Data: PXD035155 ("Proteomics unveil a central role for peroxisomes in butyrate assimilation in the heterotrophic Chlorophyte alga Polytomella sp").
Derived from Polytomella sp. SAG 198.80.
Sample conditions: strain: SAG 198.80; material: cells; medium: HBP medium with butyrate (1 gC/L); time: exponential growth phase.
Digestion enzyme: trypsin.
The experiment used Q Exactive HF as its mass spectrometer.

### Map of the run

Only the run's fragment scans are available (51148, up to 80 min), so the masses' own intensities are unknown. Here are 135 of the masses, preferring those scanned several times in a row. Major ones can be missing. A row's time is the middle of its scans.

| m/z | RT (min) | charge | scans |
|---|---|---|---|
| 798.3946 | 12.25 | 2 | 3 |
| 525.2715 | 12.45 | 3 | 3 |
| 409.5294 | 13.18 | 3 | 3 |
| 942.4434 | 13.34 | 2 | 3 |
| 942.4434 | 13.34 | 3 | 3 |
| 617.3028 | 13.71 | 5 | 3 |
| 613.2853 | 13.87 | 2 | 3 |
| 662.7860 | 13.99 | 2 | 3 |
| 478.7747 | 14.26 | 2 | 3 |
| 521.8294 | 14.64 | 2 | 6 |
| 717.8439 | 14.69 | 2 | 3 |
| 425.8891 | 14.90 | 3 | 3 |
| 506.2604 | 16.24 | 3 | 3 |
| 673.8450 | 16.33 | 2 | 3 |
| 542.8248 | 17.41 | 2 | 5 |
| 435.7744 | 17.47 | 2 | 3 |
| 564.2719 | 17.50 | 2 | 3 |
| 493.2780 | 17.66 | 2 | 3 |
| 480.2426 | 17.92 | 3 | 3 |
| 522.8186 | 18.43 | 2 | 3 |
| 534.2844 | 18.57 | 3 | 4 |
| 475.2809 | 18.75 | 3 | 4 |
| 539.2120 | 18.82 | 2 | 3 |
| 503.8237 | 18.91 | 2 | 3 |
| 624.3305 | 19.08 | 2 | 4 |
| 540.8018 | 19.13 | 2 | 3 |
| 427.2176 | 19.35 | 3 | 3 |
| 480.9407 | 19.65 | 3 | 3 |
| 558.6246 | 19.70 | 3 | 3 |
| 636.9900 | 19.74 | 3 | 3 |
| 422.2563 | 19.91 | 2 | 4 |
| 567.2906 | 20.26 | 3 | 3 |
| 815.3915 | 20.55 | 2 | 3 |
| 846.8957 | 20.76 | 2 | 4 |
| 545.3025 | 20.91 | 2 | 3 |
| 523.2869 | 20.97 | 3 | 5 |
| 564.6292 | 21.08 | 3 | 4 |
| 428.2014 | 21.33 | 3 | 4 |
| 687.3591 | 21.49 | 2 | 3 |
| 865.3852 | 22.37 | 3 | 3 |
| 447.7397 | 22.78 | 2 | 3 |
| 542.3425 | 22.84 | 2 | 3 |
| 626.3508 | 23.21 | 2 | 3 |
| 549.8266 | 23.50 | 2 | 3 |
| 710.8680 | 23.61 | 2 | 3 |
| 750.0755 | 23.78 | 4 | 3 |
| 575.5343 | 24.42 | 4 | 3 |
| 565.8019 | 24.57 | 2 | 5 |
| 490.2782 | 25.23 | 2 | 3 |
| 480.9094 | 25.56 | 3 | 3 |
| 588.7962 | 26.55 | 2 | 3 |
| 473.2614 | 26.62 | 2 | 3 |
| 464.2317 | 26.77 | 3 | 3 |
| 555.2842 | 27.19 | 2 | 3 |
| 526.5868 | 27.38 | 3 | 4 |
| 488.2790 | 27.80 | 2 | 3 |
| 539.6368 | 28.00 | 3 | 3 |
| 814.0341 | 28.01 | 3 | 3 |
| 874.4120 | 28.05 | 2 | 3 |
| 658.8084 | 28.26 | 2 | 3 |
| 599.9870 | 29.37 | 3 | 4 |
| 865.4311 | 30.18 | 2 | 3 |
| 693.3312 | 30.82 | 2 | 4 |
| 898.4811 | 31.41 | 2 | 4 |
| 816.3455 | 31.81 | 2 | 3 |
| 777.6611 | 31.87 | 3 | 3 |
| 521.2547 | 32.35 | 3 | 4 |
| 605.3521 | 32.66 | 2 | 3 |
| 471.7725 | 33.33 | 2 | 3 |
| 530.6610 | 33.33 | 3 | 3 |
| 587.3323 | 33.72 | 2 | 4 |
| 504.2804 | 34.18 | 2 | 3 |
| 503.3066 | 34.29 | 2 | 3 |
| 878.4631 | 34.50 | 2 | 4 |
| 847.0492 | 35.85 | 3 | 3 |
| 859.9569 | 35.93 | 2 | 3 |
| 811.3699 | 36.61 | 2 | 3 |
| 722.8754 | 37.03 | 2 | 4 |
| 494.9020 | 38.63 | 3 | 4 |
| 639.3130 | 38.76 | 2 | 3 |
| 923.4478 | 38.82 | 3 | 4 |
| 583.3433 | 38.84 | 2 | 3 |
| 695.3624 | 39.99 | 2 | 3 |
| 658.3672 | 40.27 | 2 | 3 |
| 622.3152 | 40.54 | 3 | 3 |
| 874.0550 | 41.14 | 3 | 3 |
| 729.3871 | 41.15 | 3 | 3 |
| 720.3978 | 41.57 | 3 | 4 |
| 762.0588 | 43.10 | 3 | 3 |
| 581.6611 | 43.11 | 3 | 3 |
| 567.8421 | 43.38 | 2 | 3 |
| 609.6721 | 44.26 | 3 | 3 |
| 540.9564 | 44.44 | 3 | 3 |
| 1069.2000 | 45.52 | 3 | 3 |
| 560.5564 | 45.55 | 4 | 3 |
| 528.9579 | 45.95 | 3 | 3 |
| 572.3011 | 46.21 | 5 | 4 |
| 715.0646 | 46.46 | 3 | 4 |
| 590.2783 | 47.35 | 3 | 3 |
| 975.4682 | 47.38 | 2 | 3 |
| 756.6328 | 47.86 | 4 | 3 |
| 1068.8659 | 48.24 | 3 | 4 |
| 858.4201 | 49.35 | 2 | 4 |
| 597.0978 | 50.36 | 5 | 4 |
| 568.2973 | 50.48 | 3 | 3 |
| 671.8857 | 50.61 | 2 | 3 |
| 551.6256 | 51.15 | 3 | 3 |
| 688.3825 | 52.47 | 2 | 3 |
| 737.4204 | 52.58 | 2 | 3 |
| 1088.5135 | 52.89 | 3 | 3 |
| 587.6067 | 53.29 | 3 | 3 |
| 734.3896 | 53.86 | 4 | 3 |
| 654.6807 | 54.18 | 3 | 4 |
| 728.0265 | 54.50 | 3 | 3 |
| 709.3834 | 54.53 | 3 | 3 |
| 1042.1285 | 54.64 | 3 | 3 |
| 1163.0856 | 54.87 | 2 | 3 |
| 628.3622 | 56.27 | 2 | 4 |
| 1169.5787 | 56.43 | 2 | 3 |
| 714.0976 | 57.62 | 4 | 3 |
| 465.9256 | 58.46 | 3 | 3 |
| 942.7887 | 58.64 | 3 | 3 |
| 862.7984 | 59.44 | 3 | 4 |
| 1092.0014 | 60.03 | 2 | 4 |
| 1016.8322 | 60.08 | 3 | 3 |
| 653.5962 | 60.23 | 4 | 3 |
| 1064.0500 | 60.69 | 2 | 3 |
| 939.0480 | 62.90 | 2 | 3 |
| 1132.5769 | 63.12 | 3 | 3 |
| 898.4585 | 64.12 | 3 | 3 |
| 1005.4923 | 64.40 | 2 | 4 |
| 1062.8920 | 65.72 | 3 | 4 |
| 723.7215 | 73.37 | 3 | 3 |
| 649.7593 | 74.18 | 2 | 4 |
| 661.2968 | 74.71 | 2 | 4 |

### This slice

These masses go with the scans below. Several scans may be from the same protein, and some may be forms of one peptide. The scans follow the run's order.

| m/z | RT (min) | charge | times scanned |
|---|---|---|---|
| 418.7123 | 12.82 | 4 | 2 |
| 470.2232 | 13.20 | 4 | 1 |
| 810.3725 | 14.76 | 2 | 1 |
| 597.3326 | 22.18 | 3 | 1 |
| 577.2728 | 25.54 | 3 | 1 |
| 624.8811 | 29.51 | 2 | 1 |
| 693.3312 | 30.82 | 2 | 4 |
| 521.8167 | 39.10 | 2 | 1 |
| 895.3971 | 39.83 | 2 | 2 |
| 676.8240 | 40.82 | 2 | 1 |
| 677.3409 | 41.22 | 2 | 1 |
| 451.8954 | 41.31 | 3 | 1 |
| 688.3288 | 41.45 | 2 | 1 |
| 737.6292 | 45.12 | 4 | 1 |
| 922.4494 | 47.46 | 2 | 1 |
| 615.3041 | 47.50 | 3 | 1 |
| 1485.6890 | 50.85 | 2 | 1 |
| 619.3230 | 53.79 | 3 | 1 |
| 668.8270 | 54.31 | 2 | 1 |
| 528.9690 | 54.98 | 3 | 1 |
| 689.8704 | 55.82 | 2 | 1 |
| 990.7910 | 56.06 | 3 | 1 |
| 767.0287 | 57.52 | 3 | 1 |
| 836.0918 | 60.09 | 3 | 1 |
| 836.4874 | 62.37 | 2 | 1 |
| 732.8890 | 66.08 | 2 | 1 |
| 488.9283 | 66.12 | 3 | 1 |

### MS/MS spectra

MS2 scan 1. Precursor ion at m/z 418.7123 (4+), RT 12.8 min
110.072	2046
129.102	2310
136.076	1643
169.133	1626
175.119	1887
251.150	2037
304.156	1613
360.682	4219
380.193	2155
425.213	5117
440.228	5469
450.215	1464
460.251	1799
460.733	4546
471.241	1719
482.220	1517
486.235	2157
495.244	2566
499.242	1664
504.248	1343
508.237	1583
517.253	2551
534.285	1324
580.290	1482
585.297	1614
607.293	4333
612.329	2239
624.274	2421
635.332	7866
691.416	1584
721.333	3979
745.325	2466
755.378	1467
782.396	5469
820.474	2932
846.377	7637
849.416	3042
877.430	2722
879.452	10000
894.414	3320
Fragment annotation: 486.235 y4 | 585.297 y5 | 745.325 y6 | 846.377 y7 | 380.193 b3 | 517.253 b4 | 129.102 y1-H2O | 499.242 b4-H2O | 612.329 b5-H2O | 110.072 Imm-H
Peptide call: EHLHLPVTC[Carbamidomethyl]VDHSK
Confidence: fairly high, 90%
Source protein: GMP synthase [glutamine-hydrolyzing] (PPAR00522_LOCUS17703, A0A7S0YS74, Polytomella parva)

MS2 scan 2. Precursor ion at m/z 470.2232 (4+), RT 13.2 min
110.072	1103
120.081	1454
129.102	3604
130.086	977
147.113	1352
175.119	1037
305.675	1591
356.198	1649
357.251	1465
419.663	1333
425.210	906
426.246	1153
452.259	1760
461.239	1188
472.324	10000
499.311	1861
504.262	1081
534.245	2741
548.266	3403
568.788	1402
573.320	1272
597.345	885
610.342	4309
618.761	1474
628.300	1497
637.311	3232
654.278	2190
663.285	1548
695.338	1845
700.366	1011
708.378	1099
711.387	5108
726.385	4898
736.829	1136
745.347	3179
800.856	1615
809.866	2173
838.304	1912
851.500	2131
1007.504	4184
Fragment annotation: 147.113 y1 | 1007.504 y8 | 504.262 y8²⁺ | 568.788 y9²⁺ | 637.311 y10²⁺ | 425.210 y10³⁺ | 745.347 y12²⁺ | 809.866 y13²⁺ | 129.102 y1-H2O | 130.086 y1-NH3 | 628.300 y10-H2O²⁺ | 736.829 y12-NH3²⁺ | 800.856 y13-H2O²⁺ | 110.072 Imm-H | 120.081 Imm-F
Peptide call: MKETDHEDELREAFK
Confidence: fairly high, 90%
Source protein: EF-hand domain-containing protein (PPAR00522_LOCUS3499, A0A6U0U086, Polytomella parva)

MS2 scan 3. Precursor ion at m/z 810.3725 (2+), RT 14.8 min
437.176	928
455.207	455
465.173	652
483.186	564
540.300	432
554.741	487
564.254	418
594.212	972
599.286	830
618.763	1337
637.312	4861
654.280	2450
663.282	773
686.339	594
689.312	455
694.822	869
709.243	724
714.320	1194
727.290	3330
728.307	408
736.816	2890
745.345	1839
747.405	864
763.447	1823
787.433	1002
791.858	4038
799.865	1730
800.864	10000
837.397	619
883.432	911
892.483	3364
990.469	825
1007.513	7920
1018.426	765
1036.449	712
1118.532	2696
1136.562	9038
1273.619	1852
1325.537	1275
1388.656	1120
Fragment annotation: 763.447 y6 | 892.483 y7 | 1007.513 y8 | 1136.562 y9 | 1273.619 y10 | 637.312 y10²⁺ | 1388.656 y11 | 694.822 y11²⁺ | 745.345 y12²⁺ | 483.186 b4 | 1325.537 b11 | 663.282 b11²⁺ | 736.816 b12²⁺ | 1118.532 y9-H2O | 465.173 b4-H2O | 594.212 b5-H2O | 709.243 b6-H2O | 554.741 b9-NH3²⁺ | 618.763 b10-H2O²⁺ | 654.280 b11-H2O²⁺ | 728.307 b12-NH3²⁺ | 800.864 p-H2O²⁺
Peptide call: ETDHEDELREAFK picked at isotope +1
Confidence: high, 99%
Source protein: EF-hand domain-containing protein (PPAR00522_LOCUS3499, A0A6U0U086, Polytomella parva)

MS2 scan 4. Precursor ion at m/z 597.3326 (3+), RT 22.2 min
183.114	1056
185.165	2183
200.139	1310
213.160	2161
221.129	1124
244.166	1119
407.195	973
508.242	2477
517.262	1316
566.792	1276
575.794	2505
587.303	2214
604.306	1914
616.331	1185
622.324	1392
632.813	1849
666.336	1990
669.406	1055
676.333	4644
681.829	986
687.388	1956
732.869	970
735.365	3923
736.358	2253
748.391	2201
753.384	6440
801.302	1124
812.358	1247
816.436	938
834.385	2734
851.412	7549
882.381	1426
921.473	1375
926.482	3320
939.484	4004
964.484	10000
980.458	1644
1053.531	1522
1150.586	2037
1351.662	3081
Fragment annotation: 244.166 y2 | 517.262 y5 | 616.331 y6 | 753.384 y7 | 939.484 y9 | 1053.531 y10 | 1150.586 y11 | 575.794 y11²⁺ | 604.306 y12²⁺ | 632.813 y13²⁺ | 1351.662 y14 | 676.333 y14²⁺ | 732.869 y15²⁺ | 213.160 b2 | 735.365 y7-H2O | 736.358 y7-NH3 | 921.473 y9-H2O | 566.792 y11-H2O²⁺ | 185.165 a2
Peptide call: VIILSGGPNSVHVEGSPK
Confidence: high, 99%
Source protein: GMP synthase [glutamine-hydrolyzing] (PPAR00522_LOCUS17703, A0A7S0YS74, Polytomella parva)

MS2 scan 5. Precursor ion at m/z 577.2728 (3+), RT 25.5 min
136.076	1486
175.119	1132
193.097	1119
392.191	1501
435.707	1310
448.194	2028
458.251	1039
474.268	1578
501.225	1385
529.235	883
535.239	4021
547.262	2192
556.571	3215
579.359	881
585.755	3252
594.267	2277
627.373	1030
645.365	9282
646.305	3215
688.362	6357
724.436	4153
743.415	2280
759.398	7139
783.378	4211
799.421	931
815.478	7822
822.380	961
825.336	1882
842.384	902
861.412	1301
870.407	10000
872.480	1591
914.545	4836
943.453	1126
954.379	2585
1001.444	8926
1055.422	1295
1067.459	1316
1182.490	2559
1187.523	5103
Fragment annotation: 175.119 y1 | 474.268 y4 | 783.378 y7 | 392.191 y7²⁺ | 870.407 y8 | 435.707 y8²⁺ | 1001.444 y9 | 501.225 y9²⁺ | 1187.523 y10 | 594.267 y10²⁺ | 585.755 y10-NH3²⁺ | 842.384 b7-H2O | 1067.459 b9-NH3
Peptide call: ESINVWMSHGDEAVR
Confidence: high, 99%
Source protein: GMP synthase [glutamine-hydrolyzing] (PPAR00522_LOCUS17703, A0A7S0YS74, Polytomella parva)

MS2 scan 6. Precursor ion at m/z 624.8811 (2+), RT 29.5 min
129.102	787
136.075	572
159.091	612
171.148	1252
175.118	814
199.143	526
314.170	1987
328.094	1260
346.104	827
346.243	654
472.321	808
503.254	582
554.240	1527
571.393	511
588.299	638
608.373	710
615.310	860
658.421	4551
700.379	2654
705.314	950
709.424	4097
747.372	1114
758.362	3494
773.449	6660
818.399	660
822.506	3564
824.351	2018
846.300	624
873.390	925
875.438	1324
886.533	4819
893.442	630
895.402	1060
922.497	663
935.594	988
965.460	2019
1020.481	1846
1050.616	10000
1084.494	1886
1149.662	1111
Fragment annotation: 346.243 y3 | 608.373 y5 | 709.424 y6 | 822.506 y7 | 935.594 y8 | 1050.616 y9 | 199.143 b2 | 314.170 b3 | 129.102 y1-H2O | 171.148 a2 | 136.075 Imm-Y
Peptide call: VVDLITYVAKK
Confidence: high, 99%
Source protein: Glyceraldehyde-3-phosphate dehydrogenase (PPAR00522_LOCUS9514, A0A7S0V1G1, Polytomella parva)

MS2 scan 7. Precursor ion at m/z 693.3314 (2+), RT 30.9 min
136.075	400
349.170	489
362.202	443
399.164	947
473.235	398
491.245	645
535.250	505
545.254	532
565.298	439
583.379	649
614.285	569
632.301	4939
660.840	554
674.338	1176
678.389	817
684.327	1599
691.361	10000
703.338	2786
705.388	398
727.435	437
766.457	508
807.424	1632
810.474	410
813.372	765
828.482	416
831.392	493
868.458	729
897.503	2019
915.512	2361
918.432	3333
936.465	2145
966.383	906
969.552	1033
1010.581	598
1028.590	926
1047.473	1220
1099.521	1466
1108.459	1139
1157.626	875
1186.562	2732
Fragment annotation: 565.298 y5 | 807.424 y7 | 936.465 y8 | 1099.521 y9 | 1186.562 y10 | 966.383 b8-H2O | 1108.459 b10-H2O | 684.327 p-H2O²⁺ | 136.075 Imm-Y
Peptide call: QASYEEIM[Dioxidation]AALK
Confidence: fairly high, 90%
Source protein: Glyceraldehyde-3-phosphate dehydrogenase (PPAR00522_LOCUS9514, A0A7S0V1G1, Polytomella parva)

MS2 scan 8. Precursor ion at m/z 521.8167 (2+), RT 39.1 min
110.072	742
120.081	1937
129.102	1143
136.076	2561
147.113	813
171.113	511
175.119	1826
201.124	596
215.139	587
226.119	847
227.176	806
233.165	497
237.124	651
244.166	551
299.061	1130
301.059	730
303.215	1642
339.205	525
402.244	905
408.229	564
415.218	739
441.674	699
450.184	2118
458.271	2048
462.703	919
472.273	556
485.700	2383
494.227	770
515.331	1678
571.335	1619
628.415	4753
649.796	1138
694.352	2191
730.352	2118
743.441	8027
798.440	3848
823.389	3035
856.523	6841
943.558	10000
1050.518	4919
Fragment annotation: 175.119 y1 | 402.244 y3 | 515.331 y4 | 628.415 y5 | 743.441 y6 | 856.523 y7 | 943.558 y8 | 415.218 b4 | 201.124 internal SL | 227.176 internal LI
Peptide call: VSLDLILNR
Confidence: high, 99%
Source protein: CobW C-terminal domain-containing protein (PPAR00522_LOCUS8493, A0A7S0YEL4, Polytomella parva)

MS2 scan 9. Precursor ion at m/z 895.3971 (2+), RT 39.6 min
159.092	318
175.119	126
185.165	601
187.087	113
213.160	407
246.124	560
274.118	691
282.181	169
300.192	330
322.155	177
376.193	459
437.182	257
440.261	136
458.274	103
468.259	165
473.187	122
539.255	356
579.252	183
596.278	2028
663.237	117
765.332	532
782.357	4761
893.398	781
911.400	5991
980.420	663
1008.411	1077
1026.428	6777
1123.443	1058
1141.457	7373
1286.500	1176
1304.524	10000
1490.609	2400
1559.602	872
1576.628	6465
Fragment annotation: 175.119 y1 | 376.193 y3 | 539.255 y4 | 596.278 y5 | 782.357 y6 | 911.400 y7 | 1026.428 y8 | 1141.457 y9 | 1304.524 y10 | 1490.609 y11 | 213.160 b2 | 300.192 b3 | 579.252 y5-NH3 | 765.332 y6-NH3 | 893.398 y7-H2O | 1123.443 y9-H2O | 1286.500 y10-H2O | 1559.602 y12-H2O | 282.181 b3-H2O | 468.259 b4-H2O | 185.165 a2 | 246.124 internal SW-CO | 274.118 internal SW | 437.182 internal SWY | 159.092 Imm-W
Peptide call: LVSWYDN[Deamidated]EWGYSNR
Confidence: high, 99%
Source protein: Glyceraldehyde-3-phosphate dehydrogenase (PPAR00522_LOCUS9514, A0A7S0V1G1, Polytomella parva)

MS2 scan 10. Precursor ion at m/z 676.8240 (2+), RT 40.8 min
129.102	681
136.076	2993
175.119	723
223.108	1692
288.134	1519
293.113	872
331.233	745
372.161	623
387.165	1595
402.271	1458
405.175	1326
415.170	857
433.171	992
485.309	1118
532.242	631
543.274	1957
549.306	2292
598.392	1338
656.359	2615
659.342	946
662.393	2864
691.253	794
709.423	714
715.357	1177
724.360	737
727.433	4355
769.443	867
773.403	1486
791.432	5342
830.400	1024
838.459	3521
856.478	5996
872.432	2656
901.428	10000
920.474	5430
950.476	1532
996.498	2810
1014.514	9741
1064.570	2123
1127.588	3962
Fragment annotation: 331.233 y3 | 402.271 y4 | 549.306 y5 | 662.393 y6 | 791.432 y7 | 920.474 y8 | 433.171 b4 | 691.253 b6 | 129.102 y1-H2O | 485.309 y5-CH4SO | 598.392 y6-CH4SO | 727.433 y7-CH4SO | 856.478 y8-CH4SO | 405.175 a4 | 136.076 Imm-Y
Peptide call: [Gln->pyro-Glu]-QASYEEIM[Oxidation]AALK
Confidence: high, 99%
Source protein: Glyceraldehyde-3-phosphate dehydrogenase (PPAR00522_LOCUS9514, A0A7S0V1G1, Polytomella parva)

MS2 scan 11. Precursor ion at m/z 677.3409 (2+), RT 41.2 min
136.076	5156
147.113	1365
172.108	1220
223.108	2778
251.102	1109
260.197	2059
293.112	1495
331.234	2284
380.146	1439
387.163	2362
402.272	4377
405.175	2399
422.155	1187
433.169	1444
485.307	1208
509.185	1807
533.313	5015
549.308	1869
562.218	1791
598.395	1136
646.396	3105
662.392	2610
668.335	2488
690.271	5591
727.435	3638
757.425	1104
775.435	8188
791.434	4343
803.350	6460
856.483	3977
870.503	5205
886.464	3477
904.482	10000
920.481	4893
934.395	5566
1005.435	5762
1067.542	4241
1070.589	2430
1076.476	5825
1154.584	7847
Against scan 7, this peptide measures about 31.98 Da lighter. Shifted by that mass: that scan's y5 to 533.313, y7 to 775.435, y8 to 904.482, y9 to 1067.542, y10 to 1154.584.
Fragment annotation: 147.113 y1 | 260.197 y2 | 331.234 y3 | 402.272 y4 | 533.313 y5 | 646.396 y6 | 775.435 y7 | 904.482 y8 | 1067.542 y9 | 1154.584 y10 | 757.425 y7-H2O | 886.464 y8-H2O | 433.169 b4-NH3 | 562.218 b5-NH3 | 690.271 b6-H2O | 803.350 b7-H2O | 934.395 b8-H2O | 1005.435 b9-H2O | 1076.476 b10-H2O | 172.108 a2 | 668.335 p-H2O²⁺ | 223.108 internal SY-CO | 251.102 internal SY | 293.112 internal YE | 380.146 internal SYE | 422.155 internal YEE | 509.185 internal SYEE | 136.076 Imm-Y
Peptide call: QASYEEIMAALK
Confidence: high, 99%
Source protein: Glyceraldehyde-3-phosphate dehydrogenase (PPAR00522_LOCUS9514, A0A7S0V1G1, Polytomella parva)

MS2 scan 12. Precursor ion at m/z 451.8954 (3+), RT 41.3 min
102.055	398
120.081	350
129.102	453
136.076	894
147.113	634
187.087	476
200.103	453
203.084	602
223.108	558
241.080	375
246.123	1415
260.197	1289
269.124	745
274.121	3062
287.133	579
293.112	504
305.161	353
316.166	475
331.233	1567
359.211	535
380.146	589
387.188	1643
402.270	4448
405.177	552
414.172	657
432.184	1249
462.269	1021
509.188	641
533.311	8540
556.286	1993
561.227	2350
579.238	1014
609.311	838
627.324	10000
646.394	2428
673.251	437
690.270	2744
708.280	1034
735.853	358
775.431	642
Same neutral mass as scan 11, in a different charge state and at about the same time. Recurring here: scan 11's y1, y2, y3, y4, y5, y6 and y7.
Fragment annotation: 147.113 y1 | 260.197 y2 | 331.233 y3 | 402.270 y4 | 533.311 y5 | 646.394 y6 | 775.431 y7 | 200.103 b2 | 287.133 b3 | 579.238 b5 | 708.280 b6 | 129.102 y1-H2O | 269.124 b3-H2O | 432.184 b4-H2O | 561.227 b5-H2O | 690.270 b6-H2O | 203.084 internal MA | 274.121 internal MAA | 293.112 internal YE | 316.166 internal IMA | 380.146 internal SYE | 509.188 internal SYEE | 102.055 Imm-E | 136.076 Imm-Y
Peptide call: QASYEEIMAALK
Confidence: high, 99%
Source protein: Glyceraldehyde-3-phosphate dehydrogenase (PPAR00522_LOCUS9514, A0A7S0V1G1, Polytomella parva)

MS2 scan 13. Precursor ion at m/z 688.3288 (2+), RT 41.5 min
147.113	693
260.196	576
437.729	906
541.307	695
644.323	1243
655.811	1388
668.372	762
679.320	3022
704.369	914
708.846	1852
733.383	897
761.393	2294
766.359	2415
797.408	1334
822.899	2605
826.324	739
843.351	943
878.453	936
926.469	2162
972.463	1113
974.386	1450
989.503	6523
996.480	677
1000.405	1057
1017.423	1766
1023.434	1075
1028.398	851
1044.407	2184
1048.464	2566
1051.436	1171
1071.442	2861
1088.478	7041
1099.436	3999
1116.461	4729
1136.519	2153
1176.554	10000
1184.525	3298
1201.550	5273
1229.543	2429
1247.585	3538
Against scan 11, this peptide measures about 21.98 Da heavier. The peaks in common include scan 11's y1 and y2. Shifted by that mass: that scan's y7 to 797.408, y8 to 926.469, y10 to 1176.554.
Fragment annotation: 147.113 y1 | 260.196 y2 | 797.408 y7 | 926.469 y8 | 1176.554 y10 | 1247.585 y11 | 843.351 b7 | 974.386 b8 | 1116.461 b10 | 1229.543 b11 | 826.324 b7-NH3 | 1028.398 b9-NH3 | 1099.436 b10-NH3 | 1201.550 a11 | 679.320 p-H2O²⁺
Peptide call: QASYEEIMAALK with a sodium ion in place of a proton (+21.982 Da); the site is not settled
Confidence: fairly high, 90%
Source protein: Glyceraldehyde-3-phosphate dehydrogenase (PPAR00522_LOCUS9514, A0A7S0V1G1, Polytomella parva)

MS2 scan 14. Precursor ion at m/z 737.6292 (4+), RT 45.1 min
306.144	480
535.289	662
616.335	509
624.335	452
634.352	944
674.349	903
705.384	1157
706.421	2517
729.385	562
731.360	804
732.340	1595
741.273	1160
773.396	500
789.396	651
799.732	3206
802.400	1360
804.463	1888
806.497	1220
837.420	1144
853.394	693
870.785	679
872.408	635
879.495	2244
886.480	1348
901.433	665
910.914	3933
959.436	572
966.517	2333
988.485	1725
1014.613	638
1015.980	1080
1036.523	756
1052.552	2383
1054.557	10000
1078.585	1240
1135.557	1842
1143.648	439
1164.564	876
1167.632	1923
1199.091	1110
Fragment annotation: 535.289 y5 | 634.352 y6 | 705.384 y7 | 804.463 y8 | 1164.564 b11 | 732.340 b14²⁺ | 853.394 b16²⁺ | 910.914 b17²⁺ | 959.436 b18²⁺ | 1015.980 b19²⁺ | 616.335 y6-H2O
Peptide call: NFNVISHHSGAPSDLEDPLLVAVTATSR
Confidence: fairly high, 90%
Source protein: Uncharacterized protein (PPAR00522_LOCUS8886, A0A7S0UV75, Polytomella parva)

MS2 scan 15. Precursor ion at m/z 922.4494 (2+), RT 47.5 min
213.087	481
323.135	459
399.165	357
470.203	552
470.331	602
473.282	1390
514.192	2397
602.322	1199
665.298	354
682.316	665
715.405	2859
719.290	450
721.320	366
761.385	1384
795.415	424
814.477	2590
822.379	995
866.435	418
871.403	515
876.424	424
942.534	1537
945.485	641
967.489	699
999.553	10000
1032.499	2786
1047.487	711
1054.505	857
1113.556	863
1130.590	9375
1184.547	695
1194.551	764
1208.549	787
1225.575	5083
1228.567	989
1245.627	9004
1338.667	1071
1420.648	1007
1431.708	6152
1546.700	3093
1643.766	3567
Fragment annotation: 473.282 y4 | 602.322 y5 | 715.405 y6 | 814.477 y7 | 942.534 y8 | 999.553 y9 | 1130.590 y10 | 1245.627 y11 | 1431.708 y12 | 1643.766 y14 | 1113.556 y10-NH3 | 213.087 internal PD | 399.165 internal PDW | 514.192 internal PDWD
Peptide call: VTPDWDMGQVLEGQLR
Confidence: high, 99%
Source protein: GMP synthase [glutamine-hydrolyzing] (PPAR00522_LOCUS17703, A0A7S0YS74, Polytomella parva)

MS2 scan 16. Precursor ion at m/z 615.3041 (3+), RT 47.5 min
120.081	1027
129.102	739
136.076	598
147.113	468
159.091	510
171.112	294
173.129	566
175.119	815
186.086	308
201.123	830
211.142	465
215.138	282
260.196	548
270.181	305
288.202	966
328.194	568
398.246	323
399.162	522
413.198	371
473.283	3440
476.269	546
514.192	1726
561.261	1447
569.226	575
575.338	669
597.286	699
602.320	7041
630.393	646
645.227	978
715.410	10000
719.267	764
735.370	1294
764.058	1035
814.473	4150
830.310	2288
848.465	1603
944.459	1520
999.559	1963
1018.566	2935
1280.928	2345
The same neutral mass as scan 15, at another charge and at about the same time. Recurring here: that scan's y4, y5, y6, y7 and y9.
Fragment annotation: 175.119 y1 | 288.202 y2 | 473.283 y4 | 602.320 y5 | 715.410 y6 | 814.473 y7 | 999.559 y9 | 201.123 b2 | 413.198 b4 | 173.129 a2 | 270.181 a3 | 186.086 internal GQ | 399.162 internal PDW | 514.192 internal PDWD | 159.091 Imm-W
Peptide call: VTPDWDMGQVLEGQLR
Confidence: high, 99%
Source protein: GMP synthase [glutamine-hydrolyzing] (PPAR00522_LOCUS17703, A0A7S0YS74, Polytomella parva)

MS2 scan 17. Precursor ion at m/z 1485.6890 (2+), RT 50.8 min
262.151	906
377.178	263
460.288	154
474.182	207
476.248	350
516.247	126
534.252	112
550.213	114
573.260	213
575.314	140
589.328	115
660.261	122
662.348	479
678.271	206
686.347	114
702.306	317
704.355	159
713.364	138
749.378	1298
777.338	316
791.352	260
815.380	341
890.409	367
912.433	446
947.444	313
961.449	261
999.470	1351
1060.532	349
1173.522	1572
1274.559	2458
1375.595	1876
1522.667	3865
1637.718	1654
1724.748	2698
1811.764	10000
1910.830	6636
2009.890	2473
Fragment annotation: 262.151 y2 | 377.178 y3 | 476.248 y4 | 1173.522 y10 | 1274.559 y11 | 1375.595 y12 | 1522.667 y13 | 1637.718 y14 | 1724.748 y15 | 1811.764 y16 | 1910.830 y17 | 2009.890 y18 | 589.328 b6 | 704.355 b7 | 961.449 b9 | 1060.532 b10 | 686.347 b7-H2O | 815.380 b8-H2O | 474.182 internal TDEQ
Peptide call: GILGFTDEQVVSSDFTTC[Carbamidomethyl]SYSSIVDSR
Confidence: high, 99%
Source protein: Glyceraldehyde-3-phosphate dehydrogenase (PPAR00522_LOCUS9514, A0A7S0V1G1, Polytomella parva)

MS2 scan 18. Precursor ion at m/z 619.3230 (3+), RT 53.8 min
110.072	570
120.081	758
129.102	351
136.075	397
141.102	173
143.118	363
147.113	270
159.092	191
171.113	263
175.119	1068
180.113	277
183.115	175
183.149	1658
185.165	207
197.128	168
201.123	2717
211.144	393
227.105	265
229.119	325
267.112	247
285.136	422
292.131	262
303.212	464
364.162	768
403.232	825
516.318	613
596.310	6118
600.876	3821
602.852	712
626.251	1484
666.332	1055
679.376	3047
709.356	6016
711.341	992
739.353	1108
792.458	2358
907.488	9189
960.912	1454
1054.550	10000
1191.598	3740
Fragment annotation: 175.119 y1 | 403.232 y3 | 516.318 y4 | 679.376 y5 | 792.458 y6 | 907.488 y7 | 1054.550 y8 | 1191.598 y9 | 596.310 y9²⁺ | 709.356 y11²⁺ | 229.119 b2 | 201.123 a2 | 183.149 internal IP-CO | 211.144 internal IP | 227.105 internal PE | 285.136 internal HF | 364.162 internal PEH | 110.072 Imm-H | 120.081 Imm-F | 136.075 Imm-Y
Peptide call: DIPIPEHFDIYLLDR
Confidence: high, 99%
Source protein: ABC transporter domain-containing protein (PPAR00522_LOCUS21, A0A7S0UIB1, Polytomella parva)

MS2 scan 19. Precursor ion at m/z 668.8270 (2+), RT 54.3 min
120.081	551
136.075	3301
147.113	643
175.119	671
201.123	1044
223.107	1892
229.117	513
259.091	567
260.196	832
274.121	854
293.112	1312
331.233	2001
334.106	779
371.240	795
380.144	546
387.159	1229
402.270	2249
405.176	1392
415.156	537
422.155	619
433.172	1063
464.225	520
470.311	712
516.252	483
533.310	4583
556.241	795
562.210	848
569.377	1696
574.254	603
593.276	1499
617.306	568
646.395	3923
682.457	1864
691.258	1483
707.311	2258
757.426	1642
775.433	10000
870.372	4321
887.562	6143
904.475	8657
Relative to scan 10, the neutral mass is about 15.99 Da lighter. Shared peaks include scan 10's b4, b6, y3 and y4. Shifted by that mass: that scan's y5 to 533.310, y6 to 646.395, y7 to 775.433, y8 to 904.475.
Fragment annotation: 147.113 y1 | 260.196 y2 | 331.233 y3 | 402.270 y4 | 533.310 y5 | 646.395 y6 | 775.433 y7 | 904.475 y8 | 433.172 b4 | 562.210 b5 | 691.258 b6 | 757.426 y7-H2O | 415.156 b4-H2O | 405.176 a4 | 259.091 internal EE | 274.121 internal MAA | 293.112 internal YE | 380.144 internal SYE | 422.155 internal YEE | 136.075 Imm-Y
Peptide call: [Gln->pyro-Glu]-QASYEEIMAALK
Confidence: high, 99%
Source protein: Glyceraldehyde-3-phosphate dehydrogenase (PPAR00522_LOCUS9514, A0A7S0V1G1, Polytomella parva)

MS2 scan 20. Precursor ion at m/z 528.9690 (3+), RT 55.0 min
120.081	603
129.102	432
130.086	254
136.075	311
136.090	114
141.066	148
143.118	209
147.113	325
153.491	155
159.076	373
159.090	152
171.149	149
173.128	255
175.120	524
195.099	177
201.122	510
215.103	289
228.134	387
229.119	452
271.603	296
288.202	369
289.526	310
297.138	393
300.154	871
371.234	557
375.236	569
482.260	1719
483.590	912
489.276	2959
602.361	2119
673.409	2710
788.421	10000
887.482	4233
Fragment annotation: 175.120 y1 | 375.236 y3 | 489.276 y4 | 602.361 y5 | 673.409 y6 | 788.421 y7 | 887.482 y8 | 229.119 b2 | 300.154 b3 | 201.122 a2 | 215.103 internal VD | 228.134 internal LN
Peptide call: LDAVVTVVDALNISR
Confidence: high, 98%
Source protein: CobW C-terminal domain-containing protein (PPAR00522_LOCUS8493, A0A7S0YEL4, Polytomella parva)

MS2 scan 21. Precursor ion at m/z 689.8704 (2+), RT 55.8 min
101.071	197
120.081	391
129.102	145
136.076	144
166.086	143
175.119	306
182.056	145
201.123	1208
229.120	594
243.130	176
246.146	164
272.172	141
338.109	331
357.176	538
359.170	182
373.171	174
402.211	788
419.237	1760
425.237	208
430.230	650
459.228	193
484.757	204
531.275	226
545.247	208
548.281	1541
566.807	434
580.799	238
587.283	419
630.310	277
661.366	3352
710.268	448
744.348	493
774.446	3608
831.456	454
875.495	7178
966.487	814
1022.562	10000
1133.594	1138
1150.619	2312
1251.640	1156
Fragment annotation: 175.119 y1 | 419.237 y3 | 548.281 y4 | 661.366 y5 | 774.446 y6 | 875.495 y7 | 1022.562 y8 | 1150.619 y9 | 229.120 b2 | 357.176 b3 | 831.456 b7 | 402.211 y3-NH3 | 1133.594 y9-NH3 | 566.807 y9-H2O²⁺ | 587.283 b5-H2O | 201.123 a2 | 101.071 Imm-Q | 120.081 Imm-F
Peptide call: DLQFTLIEPFR
Confidence: high, 99%
Source protein: GMP synthase [glutamine-hydrolyzing] (PPAR00522_LOCUS17703, A0A7S0YS74, Polytomella parva)

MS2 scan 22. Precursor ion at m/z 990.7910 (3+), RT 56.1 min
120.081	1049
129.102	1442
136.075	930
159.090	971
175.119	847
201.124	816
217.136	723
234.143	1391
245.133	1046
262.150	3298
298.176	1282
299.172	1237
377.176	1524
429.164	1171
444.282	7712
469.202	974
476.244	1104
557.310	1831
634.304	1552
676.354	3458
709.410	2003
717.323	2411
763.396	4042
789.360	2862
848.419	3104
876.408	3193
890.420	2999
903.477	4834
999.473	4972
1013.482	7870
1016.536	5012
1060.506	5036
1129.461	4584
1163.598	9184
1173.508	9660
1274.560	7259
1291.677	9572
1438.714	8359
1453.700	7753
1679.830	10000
The same neutral mass as scan 17, at another charge, but 5 min later. The peaks in common include that scan's y2, y3, y4, y10 and y11.
Fragment annotation: 175.119 y1 | 262.150 y2 | 377.176 y3 | 476.244 y4 | 676.354 y6 | 763.396 y7 | 1013.482 y9 | 1173.508 y10 | 1274.560 y11 | 1060.506 b10 | 120.081 Imm-F | 136.075 Imm-Y
Peptide call: GILGFTDEQVVSSDFTTC[Carbamidomethyl]SYSSIVDSR
Confidence: fairly high, 90%
Source protein: Glyceraldehyde-3-phosphate dehydrogenase (PPAR00522_LOCUS9514, A0A7S0V1G1, Polytomella parva)

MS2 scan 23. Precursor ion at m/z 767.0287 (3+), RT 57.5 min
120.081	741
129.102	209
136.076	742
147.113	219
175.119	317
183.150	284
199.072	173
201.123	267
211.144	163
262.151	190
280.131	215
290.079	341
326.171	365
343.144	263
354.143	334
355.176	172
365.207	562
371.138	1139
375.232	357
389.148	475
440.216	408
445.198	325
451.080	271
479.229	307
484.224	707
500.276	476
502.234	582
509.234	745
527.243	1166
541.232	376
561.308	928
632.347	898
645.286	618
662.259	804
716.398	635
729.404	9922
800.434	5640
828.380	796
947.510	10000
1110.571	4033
Fragment annotation: no assignments
Peptide call: unknown

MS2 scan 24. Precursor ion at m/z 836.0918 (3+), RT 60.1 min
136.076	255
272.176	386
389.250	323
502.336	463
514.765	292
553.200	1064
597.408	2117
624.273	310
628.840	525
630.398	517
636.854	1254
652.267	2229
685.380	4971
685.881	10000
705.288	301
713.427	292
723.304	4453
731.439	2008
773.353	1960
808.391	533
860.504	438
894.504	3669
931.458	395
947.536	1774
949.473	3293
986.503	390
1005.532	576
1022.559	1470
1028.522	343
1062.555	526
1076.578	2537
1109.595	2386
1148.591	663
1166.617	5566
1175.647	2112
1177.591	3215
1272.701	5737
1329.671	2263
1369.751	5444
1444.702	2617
Fragment annotation: 389.250 y3 | 502.336 y4 | 630.398 y5 | 731.439 y6 | 894.504 y7 | 1022.559 y8 | 1109.595 y9 | 1166.617 y10 | 1329.671 y11 | 1444.702 y12 | 553.200 b5 | 652.267 b6 | 723.304 b7 | 949.473 b9 | 1062.555 b10 | 1177.591 b11 | 713.427 y6-H2O | 1005.532 y8-NH3 | 705.288 b7-H2O | 931.458 b9-H2O | 624.273 a6 | 136.076 Imm-Y
Peptide call: [Acetyl]-SGDHNVALILDYGSQYTQLITR
Confidence: high, 99%
Source protein: GMP synthase [glutamine-hydrolyzing] (PPAR00522_LOCUS17703, A0A7S0YS74, Polytomella parva)

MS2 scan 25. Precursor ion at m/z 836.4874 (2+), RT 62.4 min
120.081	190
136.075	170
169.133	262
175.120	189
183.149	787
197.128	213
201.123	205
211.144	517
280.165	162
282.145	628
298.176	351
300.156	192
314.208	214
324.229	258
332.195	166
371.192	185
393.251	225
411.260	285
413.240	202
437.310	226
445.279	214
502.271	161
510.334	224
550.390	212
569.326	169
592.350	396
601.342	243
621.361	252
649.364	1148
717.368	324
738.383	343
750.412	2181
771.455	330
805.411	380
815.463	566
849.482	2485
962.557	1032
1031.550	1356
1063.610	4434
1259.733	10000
Fragment annotation: 332.195 y4 | 445.279 y5 | 592.350 y6 | 649.364 y7 | 750.412 y8 | 849.482 y9 | 962.557 y10 | 1063.610 y11 | 1259.733 y13 | 300.156 b3 | 413.240 b4 | 621.361 y13-H2O²⁺ | 282.145 b3-H2O | 169.133 internal PV-CO | 183.149 internal PI-CO | 197.128 internal PV | 201.123 internal VT | 211.144 internal PI | 280.165 internal PVT-H2O | 298.176 internal PVT | 314.208 internal VTI | 411.260 internal IPVT | 120.081 Imm-F
Peptide call: TTPIPVTIVTGFLGAGK
Confidence: high, 99%
Source protein: CobW C-terminal domain-containing protein (PPAR00522_LOCUS8493, A0A7S0YEL4, Polytomella parva)

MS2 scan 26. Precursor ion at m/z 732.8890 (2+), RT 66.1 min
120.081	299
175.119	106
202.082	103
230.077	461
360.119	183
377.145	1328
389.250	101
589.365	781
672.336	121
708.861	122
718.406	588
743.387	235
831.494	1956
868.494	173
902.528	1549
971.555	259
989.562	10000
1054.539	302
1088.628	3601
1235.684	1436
Fragment annotation: 175.119 y1 | 389.250 y3 | 589.365 y5 | 718.406 y6 | 831.494 y7 | 902.528 y8 | 989.562 y9 | 1088.628 y10 | 1235.684 y11 | 230.077 b2 | 377.145 b3 | 971.555 y9-H2O | 360.119 b3-NH3 | 202.082 a2 | 120.081 Imm-F
Peptide call: NDFVSALESLLTR
Confidence: high, 99%
Source protein: CobW C-terminal domain-containing protein (PPAR00522_LOCUS8493, A0A7S0YEL4, Polytomella parva)

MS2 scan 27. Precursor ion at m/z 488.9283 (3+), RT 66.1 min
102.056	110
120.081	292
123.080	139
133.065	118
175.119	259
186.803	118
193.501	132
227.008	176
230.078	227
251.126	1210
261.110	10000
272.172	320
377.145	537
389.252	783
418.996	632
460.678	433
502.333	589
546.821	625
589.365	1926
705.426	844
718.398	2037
Same neutral mass as scan 26, in a different charge state and at about the same time. The peaks in common include that scan's b2, b3, y1, y3, y5 and y6.
Fragment annotation: 175.119 y1 | 389.252 y3 | 502.333 y4 | 589.365 y5 | 718.398 y6 | 230.078 b2 | 377.145 b3 | 102.056 Imm-E | 120.081 Imm-F
Peptide call: NDFVSALESLLTR
Confidence: high, 99%
Source protein: CobW C-terminal domain-containing protein (PPAR00522_LOCUS8493, A0A7S0YEL4, Polytomella parva)

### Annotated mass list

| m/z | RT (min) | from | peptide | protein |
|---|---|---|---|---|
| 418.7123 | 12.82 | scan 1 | EHLHLPVTC[Carbamidomethyl]VDHSK | GMP synthase [glutamine-hydrolyzing] (A0A7S0YS74) |
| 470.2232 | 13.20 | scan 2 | MKETDHEDELREAFK | EF-hand domain-containing protein (A0A6U0U086) |
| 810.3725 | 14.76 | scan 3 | ETDHEDELREAFK picked at isotope +1 | EF-hand domain-containing protein (A0A6U0U086) |
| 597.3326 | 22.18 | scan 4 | VIILSGGPNSVHVEGSPK | GMP synthase [glutamine-hydrolyzing] (A0A7S0YS74) |
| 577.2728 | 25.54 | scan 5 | ESINVWMSHGDEAVR | GMP synthase [glutamine-hydrolyzing] (A0A7S0YS74) |
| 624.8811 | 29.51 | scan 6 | VVDLITYVAKK | Glyceraldehyde-3-phosphate dehydrogenase (A0A7S0V1G1) |
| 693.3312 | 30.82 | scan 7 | QASYEEIM[Dioxidation]AALK | Glyceraldehyde-3-phosphate dehydrogenase (A0A7S0V1G1) |
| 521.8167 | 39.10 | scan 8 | VSLDLILNR | CobW C-terminal domain-containing protein (A0A7S0YEL4) |
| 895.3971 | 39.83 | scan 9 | LVSWYDN[Deamidated]EWGYSNR | Glyceraldehyde-3-phosphate dehydrogenase (A0A7S0V1G1) |
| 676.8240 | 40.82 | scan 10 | [Gln->pyro-Glu]-QASYEEIM[Oxidation]AALK | Glyceraldehyde-3-phosphate dehydrogenase (A0A7S0V1G1) |
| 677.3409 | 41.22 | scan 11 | QASYEEIMAALK | Glyceraldehyde-3-phosphate dehydrogenase (A0A7S0V1G1) |
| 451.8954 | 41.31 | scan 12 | QASYEEIMAALK | Glyceraldehyde-3-phosphate dehydrogenase (A0A7S0V1G1) |
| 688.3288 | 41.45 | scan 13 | QASYEEIMAALK + a sodium ion in place of a proton (+21.982 Da) (site open) | Glyceraldehyde-3-phosphate dehydrogenase (A0A7S0V1G1) |
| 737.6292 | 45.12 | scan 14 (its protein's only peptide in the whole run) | NFNVISHHSGAPSDLEDPLLVAVTATSR | Uncharacterized protein (A0A7S0UV75) (rests on one peptide) |
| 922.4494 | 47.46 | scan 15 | VTPDWDMGQVLEGQLR | GMP synthase [glutamine-hydrolyzing] (A0A7S0YS74) |
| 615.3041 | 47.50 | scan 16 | VTPDWDMGQVLEGQLR | GMP synthase [glutamine-hydrolyzing] (A0A7S0YS74) |
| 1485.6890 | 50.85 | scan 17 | GILGFTDEQVVSSDFTTC[Carbamidomethyl]SYSSIVDSR | Glyceraldehyde-3-phosphate dehydrogenase (A0A7S0V1G1) |
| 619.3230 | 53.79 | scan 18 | DIPIPEHFDIYLLDR | ABC transporter domain-containing protein (A0A7S0UIB1) |
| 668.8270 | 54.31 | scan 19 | [Gln->pyro-Glu]-QASYEEIMAALK | Glyceraldehyde-3-phosphate dehydrogenase (A0A7S0V1G1) |
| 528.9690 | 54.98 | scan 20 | LDAVVTVVDALNISR | CobW C-terminal domain-containing protein (A0A7S0YEL4) |
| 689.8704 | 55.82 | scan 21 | DLQFTLIEPFR | GMP synthase [glutamine-hydrolyzing] (A0A7S0YS74) |
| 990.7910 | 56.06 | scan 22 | GILGFTDEQVVSSDFTTC[Carbamidomethyl]SYSSIVDSR | Glyceraldehyde-3-phosphate dehydrogenase (A0A7S0V1G1) |
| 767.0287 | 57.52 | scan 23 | no label | - |
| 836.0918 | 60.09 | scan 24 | [Acetyl]-SGDHNVALILDYGSQYTQLITR | GMP synthase [glutamine-hydrolyzing] (A0A7S0YS74) |
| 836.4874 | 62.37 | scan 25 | TTPIPVTIVTGFLGAGK | CobW C-terminal domain-containing protein (A0A7S0YEL4) |
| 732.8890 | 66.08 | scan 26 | NDFVSALESLLTR | CobW C-terminal domain-containing protein (A0A7S0YEL4) |
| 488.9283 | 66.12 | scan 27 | NDFVSALESLLTR | CobW C-terminal domain-containing protein (A0A7S0YEL4) |

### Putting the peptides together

- Scans 1, 4, 5, 15, 16, 21 and 24: 6 peptides of GMP synthase [glutamine-hydrolyzing] (PPAR00522_LOCUS17703, A0A7S0YS74, Polytomella parva). These scans cover residues 2-23, 51-68, 132-146, 201-216, 277-290 and 373-383 of its 532 residues.
- Scans 2 and 3: 2 peptides of EF-hand domain-containing protein (PPAR00522_LOCUS3499, A0A6U0U086, Polytomella parva). These scans cover residues 79-93 of its 152 residues.
- Scans 6, 7, 9, 10, 11, 12, 13, 17, 19 and 22: 4 peptides of Glyceraldehyde-3-phosphate dehydrogenase (PPAR00522_LOCUS9514, A0A7S0V1G1, Polytomella parva). These scans cover residues 280-291, 300-326 and 338-362 of its 366 residues.
- Scans 8, 20, 25, 26 and 27: 4 peptides of CobW C-terminal domain-containing protein (PPAR00522_LOCUS8493, A0A7S0YEL4, Polytomella parva). These scans cover residues 15-31, 92-104, 140-154 and 215-223 of its 445 residues.